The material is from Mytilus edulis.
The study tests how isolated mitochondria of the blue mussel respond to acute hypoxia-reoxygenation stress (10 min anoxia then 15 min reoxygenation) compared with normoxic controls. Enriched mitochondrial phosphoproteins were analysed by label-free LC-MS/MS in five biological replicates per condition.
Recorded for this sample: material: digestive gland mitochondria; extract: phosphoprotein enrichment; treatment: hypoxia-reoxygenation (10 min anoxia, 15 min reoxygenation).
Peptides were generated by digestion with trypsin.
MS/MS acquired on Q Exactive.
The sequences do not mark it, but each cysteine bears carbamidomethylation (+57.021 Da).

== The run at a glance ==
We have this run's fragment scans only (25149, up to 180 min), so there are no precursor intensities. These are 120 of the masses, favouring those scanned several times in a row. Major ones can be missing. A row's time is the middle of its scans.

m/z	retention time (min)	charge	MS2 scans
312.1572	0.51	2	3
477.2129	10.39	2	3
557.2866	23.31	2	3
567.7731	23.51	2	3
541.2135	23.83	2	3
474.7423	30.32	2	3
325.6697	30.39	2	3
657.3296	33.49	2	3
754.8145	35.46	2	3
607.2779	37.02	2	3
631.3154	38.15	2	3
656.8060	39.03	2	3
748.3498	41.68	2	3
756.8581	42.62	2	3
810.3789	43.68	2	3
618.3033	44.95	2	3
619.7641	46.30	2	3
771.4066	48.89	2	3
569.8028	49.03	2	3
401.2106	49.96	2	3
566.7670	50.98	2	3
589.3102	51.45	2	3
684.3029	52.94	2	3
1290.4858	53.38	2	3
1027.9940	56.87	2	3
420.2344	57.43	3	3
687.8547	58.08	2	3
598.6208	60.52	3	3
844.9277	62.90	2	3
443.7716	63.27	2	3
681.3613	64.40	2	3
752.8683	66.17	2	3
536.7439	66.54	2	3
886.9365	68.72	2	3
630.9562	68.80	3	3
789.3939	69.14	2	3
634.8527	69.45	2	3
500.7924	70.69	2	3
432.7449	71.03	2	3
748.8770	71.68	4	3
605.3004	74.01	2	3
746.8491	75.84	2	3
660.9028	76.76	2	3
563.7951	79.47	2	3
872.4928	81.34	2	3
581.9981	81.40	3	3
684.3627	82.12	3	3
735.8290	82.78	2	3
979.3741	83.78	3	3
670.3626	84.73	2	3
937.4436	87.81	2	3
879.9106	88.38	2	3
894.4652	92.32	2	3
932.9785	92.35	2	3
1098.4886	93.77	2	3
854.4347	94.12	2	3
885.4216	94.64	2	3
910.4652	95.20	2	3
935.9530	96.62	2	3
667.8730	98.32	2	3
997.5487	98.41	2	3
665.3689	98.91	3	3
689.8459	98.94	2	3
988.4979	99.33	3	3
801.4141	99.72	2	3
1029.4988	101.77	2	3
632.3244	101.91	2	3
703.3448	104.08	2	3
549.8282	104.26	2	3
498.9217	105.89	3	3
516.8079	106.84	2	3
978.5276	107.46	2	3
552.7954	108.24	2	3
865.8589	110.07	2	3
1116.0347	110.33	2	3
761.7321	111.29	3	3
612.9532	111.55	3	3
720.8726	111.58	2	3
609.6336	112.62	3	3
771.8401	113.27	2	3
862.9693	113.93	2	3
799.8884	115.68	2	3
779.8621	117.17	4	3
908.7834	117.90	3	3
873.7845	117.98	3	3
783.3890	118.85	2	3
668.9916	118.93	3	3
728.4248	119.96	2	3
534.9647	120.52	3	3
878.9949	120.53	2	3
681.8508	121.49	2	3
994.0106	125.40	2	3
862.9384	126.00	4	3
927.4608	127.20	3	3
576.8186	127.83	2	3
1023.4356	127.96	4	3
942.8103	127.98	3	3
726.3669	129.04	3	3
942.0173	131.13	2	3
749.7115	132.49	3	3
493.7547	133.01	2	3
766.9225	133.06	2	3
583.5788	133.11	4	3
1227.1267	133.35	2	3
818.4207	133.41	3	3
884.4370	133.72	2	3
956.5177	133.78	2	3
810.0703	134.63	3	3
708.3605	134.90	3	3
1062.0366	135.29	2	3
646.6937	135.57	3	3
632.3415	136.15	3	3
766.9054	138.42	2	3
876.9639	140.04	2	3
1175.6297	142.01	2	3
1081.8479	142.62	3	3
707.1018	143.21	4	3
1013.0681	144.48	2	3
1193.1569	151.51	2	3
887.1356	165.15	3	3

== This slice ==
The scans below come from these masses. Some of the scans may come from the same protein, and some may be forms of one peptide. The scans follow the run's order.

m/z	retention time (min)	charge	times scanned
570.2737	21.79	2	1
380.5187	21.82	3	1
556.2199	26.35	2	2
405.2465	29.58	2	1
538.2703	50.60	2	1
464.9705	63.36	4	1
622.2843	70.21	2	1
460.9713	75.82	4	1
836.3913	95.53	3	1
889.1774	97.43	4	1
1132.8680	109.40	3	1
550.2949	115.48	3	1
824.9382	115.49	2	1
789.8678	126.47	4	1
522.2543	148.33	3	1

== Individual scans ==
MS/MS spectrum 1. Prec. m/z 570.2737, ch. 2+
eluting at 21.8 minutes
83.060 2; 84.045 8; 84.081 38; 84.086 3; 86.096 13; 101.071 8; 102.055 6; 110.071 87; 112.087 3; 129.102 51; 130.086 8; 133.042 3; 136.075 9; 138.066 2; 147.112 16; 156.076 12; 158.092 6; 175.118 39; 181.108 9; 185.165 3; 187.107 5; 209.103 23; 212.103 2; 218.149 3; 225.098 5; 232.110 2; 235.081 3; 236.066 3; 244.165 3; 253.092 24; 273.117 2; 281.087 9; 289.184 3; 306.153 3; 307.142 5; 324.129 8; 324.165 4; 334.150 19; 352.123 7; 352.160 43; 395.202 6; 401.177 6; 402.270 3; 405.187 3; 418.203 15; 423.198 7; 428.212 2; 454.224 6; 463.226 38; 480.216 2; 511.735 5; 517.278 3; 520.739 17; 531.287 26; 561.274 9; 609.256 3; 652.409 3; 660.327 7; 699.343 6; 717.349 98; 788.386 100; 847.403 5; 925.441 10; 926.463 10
Matched peaks:
788.386	y8+
717.349	y7+
110.071	imm(H)
352.160	b3+
175.118	y1+
463.226	y9++
531.287	y5+
253.092	int DH
209.103	int HA
334.150	b3-H2O+
520.739	y10++
418.203	y4+
86.096	imm(L/I)
925.441	y9+
181.108	int HA-CO
561.274	prec-H2O++
84.045	imm(E-H2O)
324.129	int DHA
660.327	y6+
423.198	b4+
699.343	y7-H2O+
395.202	a4+
454.224	y9-H2O++
401.177	y4-NH3+
102.055	imm(E)
158.092	y1-NH3+
187.107	a2+
225.098	int DH-CO
511.735	y10-H2O++
324.165	a3+
609.256	b6+
112.087	imm(R-NH3)
405.187	b4-H2O+
273.117	y2-NH3+
480.216	b5+
Proposed peptide: VDHAGELGADR
Chance of being right: 99%
Protein: 5-demethoxyubiquinone hydroxylase, mitochondrial (MEDL_43055, A0A8S3T9P7)

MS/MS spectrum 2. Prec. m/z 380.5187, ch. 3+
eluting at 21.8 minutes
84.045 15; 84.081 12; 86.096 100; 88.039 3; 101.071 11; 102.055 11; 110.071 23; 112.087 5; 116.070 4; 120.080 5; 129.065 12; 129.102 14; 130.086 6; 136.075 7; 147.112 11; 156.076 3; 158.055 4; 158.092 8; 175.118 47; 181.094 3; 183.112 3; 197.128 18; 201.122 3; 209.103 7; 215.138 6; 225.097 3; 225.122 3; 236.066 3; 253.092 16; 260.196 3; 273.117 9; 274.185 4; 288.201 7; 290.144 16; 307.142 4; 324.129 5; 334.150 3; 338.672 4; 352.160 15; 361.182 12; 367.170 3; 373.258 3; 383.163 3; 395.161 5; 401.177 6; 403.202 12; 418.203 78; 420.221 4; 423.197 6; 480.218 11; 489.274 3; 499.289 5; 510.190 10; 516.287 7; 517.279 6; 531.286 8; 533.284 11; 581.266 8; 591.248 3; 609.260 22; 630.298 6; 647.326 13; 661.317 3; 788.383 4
The same neutral mass as scan 1, in a different charge state and at about the same time. Recurring here: scan 1's b3+, b4+, b5+, b6+, y1+, y4+, y5+ and y8+.
Matched peaks:
86.096	imm(L/I)
418.203	y4+
175.118	y1+
110.071	imm(H)
609.260	b6+
290.144	y2+
253.092	int DH
84.045	imm(E-H2O)
352.160	b3+
361.182	y3+
129.065	int AG
102.055	imm(E)
101.071	int AG-CO
480.218	b5+
273.117	y2-NH3+
531.286	y5+
158.092	y1-NH3+
581.266	a6+
209.103	int HA
401.177	y4-NH3+
423.197	b4+
324.129	int DHA
112.087	imm(R-NH3)
788.383	y8+
225.097	int DH-CO
334.150	b3-H2O+
591.248	b6-H2O+
88.039	imm(D)
181.094	y3++
Proposed peptide: VDHAGELGADR
Chance of being right: 99%
Protein: 5-demethoxyubiquinone hydroxylase, mitochondrial (MEDL_43055, A0A8S3T9P7)

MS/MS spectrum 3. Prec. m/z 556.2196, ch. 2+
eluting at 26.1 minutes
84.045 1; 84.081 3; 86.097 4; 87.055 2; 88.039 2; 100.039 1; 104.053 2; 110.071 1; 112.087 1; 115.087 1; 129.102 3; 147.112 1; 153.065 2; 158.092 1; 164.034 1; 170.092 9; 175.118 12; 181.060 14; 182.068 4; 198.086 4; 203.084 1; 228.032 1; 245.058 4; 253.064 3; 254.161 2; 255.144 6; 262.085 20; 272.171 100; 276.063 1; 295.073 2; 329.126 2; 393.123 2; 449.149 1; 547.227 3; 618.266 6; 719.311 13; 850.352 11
Matched peaks:
272.171	y2+
262.085	b2+
719.311	y6+
175.118	y1+
850.352	y7+
618.266	y5+
255.144	y2-NH3+
245.058	b2-NH3+
198.086	b2-CH4SO+
547.227	y4+
87.055	a1+
254.161	y2-H2O+
104.053	imm(M)
393.123	b3+
329.126	b3-CH4SO+
88.039	imm(D)
158.092	y1-NH3+
112.087	imm(R-NH3)
276.063	int CD
Proposed peptide: NM[Oxidation]MTACDPR
Chance of being right: 99%
Protein: Tubulin beta chain (MEDL_33611, A0A8S3SIJ5)

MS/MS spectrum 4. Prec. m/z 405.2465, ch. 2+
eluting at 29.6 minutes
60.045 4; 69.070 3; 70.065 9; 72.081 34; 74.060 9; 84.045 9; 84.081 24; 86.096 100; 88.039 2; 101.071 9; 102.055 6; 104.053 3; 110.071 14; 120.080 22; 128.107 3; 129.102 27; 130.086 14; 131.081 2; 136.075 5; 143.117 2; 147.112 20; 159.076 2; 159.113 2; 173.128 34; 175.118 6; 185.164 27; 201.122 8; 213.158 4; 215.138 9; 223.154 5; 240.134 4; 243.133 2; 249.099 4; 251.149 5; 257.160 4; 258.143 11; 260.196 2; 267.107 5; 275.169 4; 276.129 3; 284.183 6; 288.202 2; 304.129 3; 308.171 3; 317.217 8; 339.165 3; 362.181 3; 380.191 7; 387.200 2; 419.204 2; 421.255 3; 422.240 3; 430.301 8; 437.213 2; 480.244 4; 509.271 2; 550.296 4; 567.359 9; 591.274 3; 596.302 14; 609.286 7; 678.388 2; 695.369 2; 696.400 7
Matched peaks:
86.096	imm(L/I)
129.102	y1-H2O+
84.081	imm(K-NH3)
147.112	y1+
110.071	imm(H)
130.086	y1-NH3+
215.138	a2+
84.045	imm(E-H2O)
567.359	y5+
430.301	y4+
317.217	y3+
380.191	b3+
696.400	y6+
102.055	imm(E)
284.183	y5++
550.296	b5+
362.181	b3-H2O+
421.255	int HIGL
308.171	int HIG
243.133	b2+
437.213	int EHIG
678.388	y6-H2O+
260.196	y2+
Proposed peptide: IEHIGLK
Chance of being right: 99%
Protein: PRA1 family protein (MEDL_30735, A0A8S3S7D5)

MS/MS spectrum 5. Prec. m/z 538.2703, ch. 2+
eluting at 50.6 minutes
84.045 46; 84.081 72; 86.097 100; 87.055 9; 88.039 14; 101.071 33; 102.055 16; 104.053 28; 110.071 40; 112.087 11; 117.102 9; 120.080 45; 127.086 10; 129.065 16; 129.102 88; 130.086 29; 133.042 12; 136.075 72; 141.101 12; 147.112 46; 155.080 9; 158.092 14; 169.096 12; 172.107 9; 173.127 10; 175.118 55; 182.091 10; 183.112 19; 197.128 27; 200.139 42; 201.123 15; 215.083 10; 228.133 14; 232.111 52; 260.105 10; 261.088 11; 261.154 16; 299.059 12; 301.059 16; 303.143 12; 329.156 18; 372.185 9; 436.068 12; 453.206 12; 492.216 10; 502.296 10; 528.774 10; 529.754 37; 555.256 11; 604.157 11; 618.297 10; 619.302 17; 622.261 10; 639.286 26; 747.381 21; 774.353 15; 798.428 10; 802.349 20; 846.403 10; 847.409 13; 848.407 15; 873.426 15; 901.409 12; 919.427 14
Matched peaks:
136.075	imm(Y)
175.118	y1+
120.080	imm(F)
529.754	prec-NH3++
639.286	b5+
747.381	y5+
802.349	b6+
329.156	b3+
774.353	a6+
873.426	a7+
88.039	imm(D)
919.427	y7+
158.092	y1-NH3+
901.409	b7+
112.087	imm(R-NH3)
492.216	b4+
622.261	b5-NH3+
Proposed peptide: RGDYFYVR
Chance of being right: 99%
Protein: CARD domain-containing protein (MEDL_3203, A0A8S3PVS4)

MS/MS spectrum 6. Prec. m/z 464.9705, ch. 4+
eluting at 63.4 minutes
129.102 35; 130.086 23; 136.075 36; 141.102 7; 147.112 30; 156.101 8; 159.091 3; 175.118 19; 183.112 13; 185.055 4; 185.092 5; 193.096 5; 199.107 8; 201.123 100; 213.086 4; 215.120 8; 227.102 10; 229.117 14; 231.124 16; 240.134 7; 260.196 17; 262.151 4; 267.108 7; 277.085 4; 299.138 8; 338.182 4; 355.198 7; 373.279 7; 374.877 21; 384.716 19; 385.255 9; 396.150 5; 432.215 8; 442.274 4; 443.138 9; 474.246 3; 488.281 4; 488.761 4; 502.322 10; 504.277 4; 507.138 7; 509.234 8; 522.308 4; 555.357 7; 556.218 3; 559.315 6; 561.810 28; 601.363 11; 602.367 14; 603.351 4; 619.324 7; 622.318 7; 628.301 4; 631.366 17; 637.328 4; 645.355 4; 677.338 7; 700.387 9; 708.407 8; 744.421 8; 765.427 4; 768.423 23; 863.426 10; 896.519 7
Matched peaks:
201.123	a2+
129.102	y1-H2O+
147.112	y1+
561.810	y9++
130.086	y1-NH3+
768.423	y6+
374.877	y9+++
384.716	y6++
631.366	y5+
260.196	y2+
229.117	b2+
227.102	int PE
502.322	y4+
509.234	int HEEL
199.107	int PE-CO
373.279	y3+
355.198	int PEK
619.324	y10++
507.138	int M[Oxidation]EDD
896.519	y7+
267.108	int HE
185.092	int DP-CO
396.150	int HEE
504.277	y8-H2O++
213.086	int DP
277.085	int M[Oxidation]E
Proposed peptide: DLM[Oxidation]EDDPEKHEELLK
Chance of being right: 99%
Protein: 5-demethoxyubiquinone hydroxylase, mitochondrial (MEDL_43055, A0A8S3T9P7)

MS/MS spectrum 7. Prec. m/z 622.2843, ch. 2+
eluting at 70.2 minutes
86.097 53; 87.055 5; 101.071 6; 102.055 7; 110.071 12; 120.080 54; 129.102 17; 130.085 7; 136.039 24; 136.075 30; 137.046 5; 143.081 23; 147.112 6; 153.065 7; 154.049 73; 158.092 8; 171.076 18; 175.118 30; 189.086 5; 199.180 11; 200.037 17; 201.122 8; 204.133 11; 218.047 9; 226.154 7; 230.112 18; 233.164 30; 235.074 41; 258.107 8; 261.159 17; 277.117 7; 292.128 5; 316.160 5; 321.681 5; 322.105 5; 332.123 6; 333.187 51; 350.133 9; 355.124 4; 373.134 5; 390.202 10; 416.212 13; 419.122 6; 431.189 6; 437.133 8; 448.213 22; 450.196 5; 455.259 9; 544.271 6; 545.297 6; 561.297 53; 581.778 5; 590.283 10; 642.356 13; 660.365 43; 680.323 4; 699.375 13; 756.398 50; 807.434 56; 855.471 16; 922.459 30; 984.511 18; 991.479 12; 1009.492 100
Matched peaks:
1009.492	y9+
807.434	y7+
120.080	imm(F)
561.297	y5+
86.097	imm(L/I)
333.187	y3+
660.365	y6+
235.074	b2+
922.459	y8+
175.118	y1+
448.213	y4+
171.076	b2-CH4SO+
642.356	y6-H2O+
991.479	y9-H2O+
590.283	prec-CH4SO++
350.133	int SDF
437.133	b4+
258.107	b3-CH4SO+
158.092	y1-NH3+
419.122	b4-H2O+
431.189	y4-NH3+
544.271	y5-NH3+
332.123	int SDF-H2O
322.105	b3+
316.160	y3-NH3+
321.681	y6-H2O++
373.134	b4-CH4SO+
Proposed peptide: SM[Oxidation]SDFVLDSAR
Chance of being right: 99%
Protein: PRA1 family protein (MEDL_30735, A0A8S3S7D5)

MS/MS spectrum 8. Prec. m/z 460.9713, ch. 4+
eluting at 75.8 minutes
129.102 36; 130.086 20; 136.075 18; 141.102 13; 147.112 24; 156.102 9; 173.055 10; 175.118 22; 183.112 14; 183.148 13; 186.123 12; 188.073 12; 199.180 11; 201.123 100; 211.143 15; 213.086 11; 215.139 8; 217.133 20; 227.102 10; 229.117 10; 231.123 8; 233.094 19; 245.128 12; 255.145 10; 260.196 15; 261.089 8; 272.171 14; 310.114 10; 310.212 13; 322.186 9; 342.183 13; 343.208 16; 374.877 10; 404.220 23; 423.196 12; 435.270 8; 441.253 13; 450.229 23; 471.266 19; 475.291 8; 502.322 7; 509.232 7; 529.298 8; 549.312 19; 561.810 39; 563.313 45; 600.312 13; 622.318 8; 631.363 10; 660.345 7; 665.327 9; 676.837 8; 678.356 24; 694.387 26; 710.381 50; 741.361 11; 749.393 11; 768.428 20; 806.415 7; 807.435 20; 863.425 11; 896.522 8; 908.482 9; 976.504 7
Relative to scan 6, the neutral mass is about 16.00 Da lighter. The peaks in common include scan 6's y1+, y2+, y4+, y5+, y6+, y7+, y9++ and y9+++.
Matched peaks:
201.123	a2+
561.810	y9++
129.102	y1-H2O+
147.112	y1+
130.086	y1-NH3+
768.428	y6+
260.196	y2+
741.361	y12++
863.425	y14++
229.117	b2+
374.877	y9+++
631.363	y5+
896.522	y7+
676.837	y11++
509.232	int HEEL
502.322	y4+
Proposed peptide: DLMEDDPEKHEELLK
Chance of being right: 99%
Protein: 5-demethoxyubiquinone hydroxylase, mitochondrial (MEDL_43055, A0A8S3T9P7)

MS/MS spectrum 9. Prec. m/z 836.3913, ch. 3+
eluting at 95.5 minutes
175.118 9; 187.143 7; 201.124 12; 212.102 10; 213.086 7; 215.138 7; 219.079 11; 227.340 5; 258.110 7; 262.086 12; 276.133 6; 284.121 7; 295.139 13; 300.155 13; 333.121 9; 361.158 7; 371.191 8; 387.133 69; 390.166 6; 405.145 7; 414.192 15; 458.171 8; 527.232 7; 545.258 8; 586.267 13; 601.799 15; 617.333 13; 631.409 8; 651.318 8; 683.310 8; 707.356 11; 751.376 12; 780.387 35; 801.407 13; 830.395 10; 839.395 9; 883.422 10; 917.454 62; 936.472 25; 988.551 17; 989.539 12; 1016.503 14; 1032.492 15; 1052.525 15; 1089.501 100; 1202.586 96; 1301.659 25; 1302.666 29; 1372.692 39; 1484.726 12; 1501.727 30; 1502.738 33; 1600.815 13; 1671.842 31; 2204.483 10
Matched peaks:
1089.501	y9+
1202.586	y10+
387.133	b4-H2O+
917.454	y7+
1372.692	y12+
780.387	y6+
1502.738	y13+ M+1
1671.842	y15+
1501.727	y13+
1302.666	y11+ M+1
1301.659	y11+
936.472	y17++
1032.492	y8+
601.799	y10++
1016.503	y18++
617.333	y5+
300.155	int AVE
1600.815	y14+
262.086	int CT
1484.726	y13-NH3+
201.124	int TV
751.376	y13++
219.079	int AM[Oxidation]
830.395	prec-H2O+++
175.118	y1+
333.121	int ACT
545.258	y9++
458.171	b5-H2O+
371.191	int AVEA
258.110	b3+
405.145	b4+
Proposed peptide: EGAM[Oxidation]ACTVAVEAVIGDHYNSQIR
Chance of being right: 99%
Protein: 5-demethoxyubiquinone hydroxylase, mitochondrial (MEDL_43055, A0A8S3T9P7)

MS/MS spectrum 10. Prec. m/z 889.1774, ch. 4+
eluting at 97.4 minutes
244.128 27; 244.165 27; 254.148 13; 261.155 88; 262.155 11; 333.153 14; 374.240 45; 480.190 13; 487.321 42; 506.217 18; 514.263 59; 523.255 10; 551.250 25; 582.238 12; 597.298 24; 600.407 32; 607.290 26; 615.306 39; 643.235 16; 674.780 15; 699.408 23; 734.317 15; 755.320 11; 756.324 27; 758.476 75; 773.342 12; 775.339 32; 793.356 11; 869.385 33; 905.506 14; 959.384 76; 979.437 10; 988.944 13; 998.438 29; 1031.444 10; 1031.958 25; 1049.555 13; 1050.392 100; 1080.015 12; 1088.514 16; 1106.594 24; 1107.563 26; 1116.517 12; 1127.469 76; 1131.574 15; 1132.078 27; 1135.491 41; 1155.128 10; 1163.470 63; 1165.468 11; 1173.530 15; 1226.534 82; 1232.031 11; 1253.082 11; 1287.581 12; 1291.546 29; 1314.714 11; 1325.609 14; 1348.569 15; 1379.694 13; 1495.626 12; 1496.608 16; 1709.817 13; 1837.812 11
Matched peaks:
1050.392	b8+
261.155	y2+
758.476	y7+
1163.470	b9+
514.263	b4+
374.240	y3+
487.321	y4+
615.306	b5+
600.407	y5+
775.339	b6+
1291.546	b10+
244.128	y2-NH3+
1132.078	y23++ M+1
244.165	y4++
597.298	b5-H2O+
1106.594	y11+
1173.530	b21++
1131.574	y23++
674.780	b11++
1348.569	b11+
905.506	y8+
333.153	int QGF
1049.555	y10+
1495.626	b12+
1116.517	b19++
1287.581	b24-NH3++
582.238	b9++
1837.812	b15+
979.437	b16-NH3++
1031.444	b17++
Proposed peptide: REVETCDCLQGFQLTHSLGGGTGSGM[Oxidation]GTLLINK as its M+1 isotope
Chance of being right: 99%
Protein: Tubulin beta chain (MEDL_33611, A0A8S3SIJ5)

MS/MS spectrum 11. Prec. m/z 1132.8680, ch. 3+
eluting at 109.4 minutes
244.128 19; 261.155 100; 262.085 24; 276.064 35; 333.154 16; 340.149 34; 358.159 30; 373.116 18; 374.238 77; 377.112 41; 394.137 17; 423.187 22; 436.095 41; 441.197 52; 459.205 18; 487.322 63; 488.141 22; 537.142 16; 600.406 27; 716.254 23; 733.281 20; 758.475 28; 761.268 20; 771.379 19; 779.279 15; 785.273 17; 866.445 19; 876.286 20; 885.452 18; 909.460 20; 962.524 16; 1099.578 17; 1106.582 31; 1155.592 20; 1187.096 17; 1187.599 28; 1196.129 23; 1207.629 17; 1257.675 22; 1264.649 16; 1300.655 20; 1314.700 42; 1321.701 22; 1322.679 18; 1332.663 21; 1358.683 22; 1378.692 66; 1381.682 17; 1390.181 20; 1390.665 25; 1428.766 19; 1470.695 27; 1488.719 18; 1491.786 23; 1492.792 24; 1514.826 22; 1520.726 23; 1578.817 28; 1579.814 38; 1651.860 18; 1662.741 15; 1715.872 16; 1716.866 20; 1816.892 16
Matched peaks:
261.155	y2+
374.238	y3+
1378.692	y15+
487.322	y4+
441.197	b4-H2O+
1314.700	y15-CH4SO+
377.112	int TCD
436.095	int CDC
1579.814	y17+ M+1
276.064	int CD
340.149	b3-H2O+
1106.582	y11+
358.159	b3+
1187.599	y24-NH3++ M+1
1578.817	y17+
758.475	y7+
600.406	y5+
1492.792	y16+ M+1
262.085	int TC
1491.786	y16+
716.254	b6-H2O+
1257.675	y14-CH4SO+
1716.866	y18+ M+1
876.286	b7-H2O+
244.128	y2-NH3+
1651.860	y18-CH4SO+
459.205	b4+
1187.096	y24-NH3++
1207.629	y12+
333.154	int QGF
1715.872	y18+
537.142	int TCDC
962.524	y9+
1264.649	y13+
Proposed peptide: EVETCDCLQGFQLTHSLGGGTGSGM[Oxidation]GTLLINK
Chance of being right: 99%
Protein: Tubulin beta chain (MEDL_33611, A0A8S3SIJ5)

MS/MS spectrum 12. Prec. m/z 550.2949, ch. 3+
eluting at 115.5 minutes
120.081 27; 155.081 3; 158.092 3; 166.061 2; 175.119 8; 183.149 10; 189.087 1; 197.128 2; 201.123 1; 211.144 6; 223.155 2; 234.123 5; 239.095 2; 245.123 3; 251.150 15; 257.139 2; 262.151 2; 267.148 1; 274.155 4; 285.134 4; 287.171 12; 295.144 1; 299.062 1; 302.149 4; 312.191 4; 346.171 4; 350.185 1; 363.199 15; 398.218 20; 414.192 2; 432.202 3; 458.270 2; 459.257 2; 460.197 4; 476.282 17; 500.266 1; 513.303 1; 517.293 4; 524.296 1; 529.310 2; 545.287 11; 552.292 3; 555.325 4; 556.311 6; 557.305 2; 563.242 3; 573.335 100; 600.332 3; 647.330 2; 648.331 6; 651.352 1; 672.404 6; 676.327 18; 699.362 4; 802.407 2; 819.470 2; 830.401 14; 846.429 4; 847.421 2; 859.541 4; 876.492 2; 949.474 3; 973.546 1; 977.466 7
Matched peaks:
573.335	y5+
120.081	imm(F)
398.218	b3+
676.327	b5+
476.282	y4+
251.150	b2+
363.199	y3+
830.401	b7+
287.171	y5++
545.287	b4+
183.149	int PL-CO
175.119	y1+
977.466	b8+
556.311	y5-NH3+
648.331	a5+
672.404	y6+
211.144	int PL
555.325	y5-H2O+
302.149	int PGF
517.293	a4+
346.171	y3-NH3+
312.191	int PLT
285.134	int HF
563.242	int HFFM
949.474	a8+
245.123	y2-NH3+
155.081	int PG
432.202	int HFF
158.092	y1-NH3+
819.470	y7+
262.151	y2+
876.492	y8+
223.155	a2+
802.407	a7+
458.270	y4-H2O+
257.139	int HF-CO
459.257	y4-NH3+
197.128	int VP
973.546	y9+
267.148	int FF-CO
295.144	int FF
189.087	int TS
Proposed peptide: LHFFMPGFVPLTSR
Chance of being right: 99%
Protein: Tubulin beta chain (MEDL_33611, A0A8S3SIJ5)

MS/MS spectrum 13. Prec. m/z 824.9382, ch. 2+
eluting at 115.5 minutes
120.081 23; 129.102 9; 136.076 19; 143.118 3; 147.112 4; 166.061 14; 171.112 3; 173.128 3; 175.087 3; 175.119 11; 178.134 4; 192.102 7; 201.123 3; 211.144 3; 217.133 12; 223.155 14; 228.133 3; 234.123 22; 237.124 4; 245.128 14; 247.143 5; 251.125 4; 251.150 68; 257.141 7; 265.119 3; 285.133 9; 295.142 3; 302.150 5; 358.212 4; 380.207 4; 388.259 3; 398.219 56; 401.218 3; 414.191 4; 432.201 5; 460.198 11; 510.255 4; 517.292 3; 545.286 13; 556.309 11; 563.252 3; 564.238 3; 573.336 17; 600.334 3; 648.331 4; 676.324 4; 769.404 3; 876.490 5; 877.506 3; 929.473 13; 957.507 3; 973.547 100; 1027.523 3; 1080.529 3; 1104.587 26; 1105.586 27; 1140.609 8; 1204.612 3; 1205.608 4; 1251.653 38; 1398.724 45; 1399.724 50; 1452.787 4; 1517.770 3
Same neutral mass as scan 12, at another charge and at about the same time. The peaks in common include that scan's b2+, b3+, b4+, b5+, y1+, y5+, y8+ and y9+.
Matched peaks:
973.547	y9+
251.150	b2+
398.219	b3+
1399.724	y12+ M+1
1398.724	y12+
1251.653	y11+
1105.586	y10+ M+1
1104.587	y10+
120.081	imm(F)
573.336	y5+
223.155	a2+
545.286	b4+
556.309	y5-NH3+
175.119	y1+
285.133	int HF
257.141	int HF-CO
302.150	int PGF
247.143	int FV
432.201	int HFF
876.490	y8+
676.324	b5+
648.331	a5+
380.207	b3-H2O+
517.292	a4+
1517.770	y13-H2O+
401.218	int PGFV
295.142	int FF
211.144	int PL
Proposed peptide: LHFFMPGFVPLTSR
Chance of being right: 98%
Protein: Tubulin beta chain (MEDL_33611, A0A8S3SIJ5)

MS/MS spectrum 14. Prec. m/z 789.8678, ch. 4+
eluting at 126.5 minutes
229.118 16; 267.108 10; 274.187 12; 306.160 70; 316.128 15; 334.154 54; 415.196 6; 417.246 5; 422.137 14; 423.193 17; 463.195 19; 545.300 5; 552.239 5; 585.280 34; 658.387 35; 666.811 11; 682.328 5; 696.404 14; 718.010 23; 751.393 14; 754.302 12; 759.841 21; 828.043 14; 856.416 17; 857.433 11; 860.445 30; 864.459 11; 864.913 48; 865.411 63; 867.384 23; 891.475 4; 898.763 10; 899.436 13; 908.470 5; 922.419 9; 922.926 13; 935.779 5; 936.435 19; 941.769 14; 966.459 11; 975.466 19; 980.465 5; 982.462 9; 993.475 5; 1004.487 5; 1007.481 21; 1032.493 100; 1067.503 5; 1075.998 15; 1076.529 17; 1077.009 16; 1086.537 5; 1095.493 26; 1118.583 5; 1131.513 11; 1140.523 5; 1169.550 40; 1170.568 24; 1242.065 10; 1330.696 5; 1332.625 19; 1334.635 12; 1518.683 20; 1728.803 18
Matched peaks:
1032.493	y9+
306.160	a2+
865.411	y15++ M+1
334.154	b2+
864.913	y15++
1169.550	y10+
658.387	y5+
585.280	y10++
860.445	y7+
1007.481	y18++
759.841	y13++
1518.683	y13+
463.195	b3+
975.466	y8+
1332.625	y11+
1728.803	y15+
229.118	int EV
1075.998	y19++
316.128	int WE
828.043	y22+++
941.769	y25+++
922.926	y16++ M+1
666.811	y11++
1131.513	y20-H2O++
267.108	int EH
898.763	y24+++
922.419	y16++
415.196	int WEV
417.246	y3+
545.300	y4+
1140.523	y20++
1067.503	y19-NH3++
Proposed peptide: FWEVISDEHGIDPIGEYHGDSDLQLER
Chance of being right: 99%
Protein: Tubulin beta chain (MEDL_33611, A0A8S3SIJ5)

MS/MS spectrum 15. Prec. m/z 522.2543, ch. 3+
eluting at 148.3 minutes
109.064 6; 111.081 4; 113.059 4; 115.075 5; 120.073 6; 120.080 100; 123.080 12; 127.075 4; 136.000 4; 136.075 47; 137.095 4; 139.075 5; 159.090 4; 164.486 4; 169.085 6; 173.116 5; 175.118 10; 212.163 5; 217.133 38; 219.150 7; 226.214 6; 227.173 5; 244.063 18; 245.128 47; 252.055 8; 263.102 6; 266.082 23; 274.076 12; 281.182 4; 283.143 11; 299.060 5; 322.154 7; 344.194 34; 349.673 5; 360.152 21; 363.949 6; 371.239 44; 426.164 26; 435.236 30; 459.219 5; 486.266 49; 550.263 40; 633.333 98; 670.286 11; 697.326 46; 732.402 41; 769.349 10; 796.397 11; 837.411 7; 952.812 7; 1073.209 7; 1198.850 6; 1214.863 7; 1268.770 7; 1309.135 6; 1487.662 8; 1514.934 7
Matched peaks:
120.080	imm(F)
633.333	y5-CH4SO+
486.266	y4-CH4SO+
136.075	imm(Y)
697.326	y5+
371.239	y3-CH4SO+
732.402	y6-CH4SO+
550.263	y4+
344.194	int PFV
435.236	y3+
426.164	b3+
360.152	int FDP
283.143	a2+
670.286	b5+
796.397	y6+
175.118	y1+
769.349	b6+
322.154	y2+
459.219	int DPFV
Proposed peptide: YFDPFVVFDIM[Oxidation]R
Chance of being right: 99%
Protein: CARD domain-containing protein (MEDL_3203, A0A8S3PVS4)

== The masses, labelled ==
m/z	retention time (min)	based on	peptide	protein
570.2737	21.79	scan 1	VDHAGELGADR	5-demethoxyubiquinone hydroxylase, mitochondrial (A0A8S3T9P7)
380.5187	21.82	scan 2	VDHAGELGADR	5-demethoxyubiquinone hydroxylase, mitochondrial (A0A8S3T9P7)
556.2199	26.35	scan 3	NM[Oxidation]MTACDPR	Tubulin beta chain (A0A8S3SIJ5)
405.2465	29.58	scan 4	IEHIGLK	PRA1 family protein (A0A8S3S7D5)
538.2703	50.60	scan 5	RGDYFYVR	CARD domain-containing protein (A0A8S3PVS4)
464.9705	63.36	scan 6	DLM[Oxidation]EDDPEKHEELLK	5-demethoxyubiquinone hydroxylase, mitochondrial (A0A8S3T9P7)
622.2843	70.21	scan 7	SM[Oxidation]SDFVLDSAR	PRA1 family protein (A0A8S3S7D5)
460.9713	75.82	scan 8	DLMEDDPEKHEELLK	5-demethoxyubiquinone hydroxylase, mitochondrial (A0A8S3T9P7)
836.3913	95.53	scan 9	EGAM[Oxidation]ACTVAVEAVIGDHYNSQIR	5-demethoxyubiquinone hydroxylase, mitochondrial (A0A8S3T9P7)
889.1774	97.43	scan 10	REVETCDCLQGFQLTHSLGGGTGSGM[Oxidation]GTLLINK as its M+1 isotope	Tubulin beta chain (A0A8S3SIJ5)
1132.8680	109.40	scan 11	EVETCDCLQGFQLTHSLGGGTGSGM[Oxidation]GTLLINK	Tubulin beta chain (A0A8S3SIJ5)
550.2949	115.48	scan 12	LHFFMPGFVPLTSR	Tubulin beta chain (A0A8S3SIJ5)
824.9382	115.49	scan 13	LHFFMPGFVPLTSR	Tubulin beta chain (A0A8S3SIJ5)
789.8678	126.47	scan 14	FWEVISDEHGIDPIGEYHGDSDLQLER	Tubulin beta chain (A0A8S3SIJ5)
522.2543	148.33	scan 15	YFDPFVVFDIM[Oxidation]R	CARD domain-containing protein (A0A8S3PVS4)

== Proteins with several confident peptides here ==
- Scans 1, 2, 6, 8 and 9: 3 peptides of 5-demethoxyubiquinone hydroxylase, mitochondrial (MEDL_43055, A0A8S3T9P7). These scans cover residues 17-27 and 94-131 of its 179 residues.
- Scans 3, 10, 11, 12, 13 and 14: 5 peptides of Tubulin beta chain (MEDL_33611, A0A8S3SIJ5). These scans cover residues 20-46, 122-154, 263-276 and 298-306 of its 446 residues.
- Scans 4 and 7: 2 peptides of PRA1 family protein (MEDL_30735, A0A8S3S7D5). These scans cover residues 11-21 and 153-159 of its 178 residues.
- Scans 5 and 15: 2 peptides of CARD domain-containing protein (MEDL_3203, A0A8S3PVS4). These scans cover residues 63-74 and 646-653 of its 1058 residues.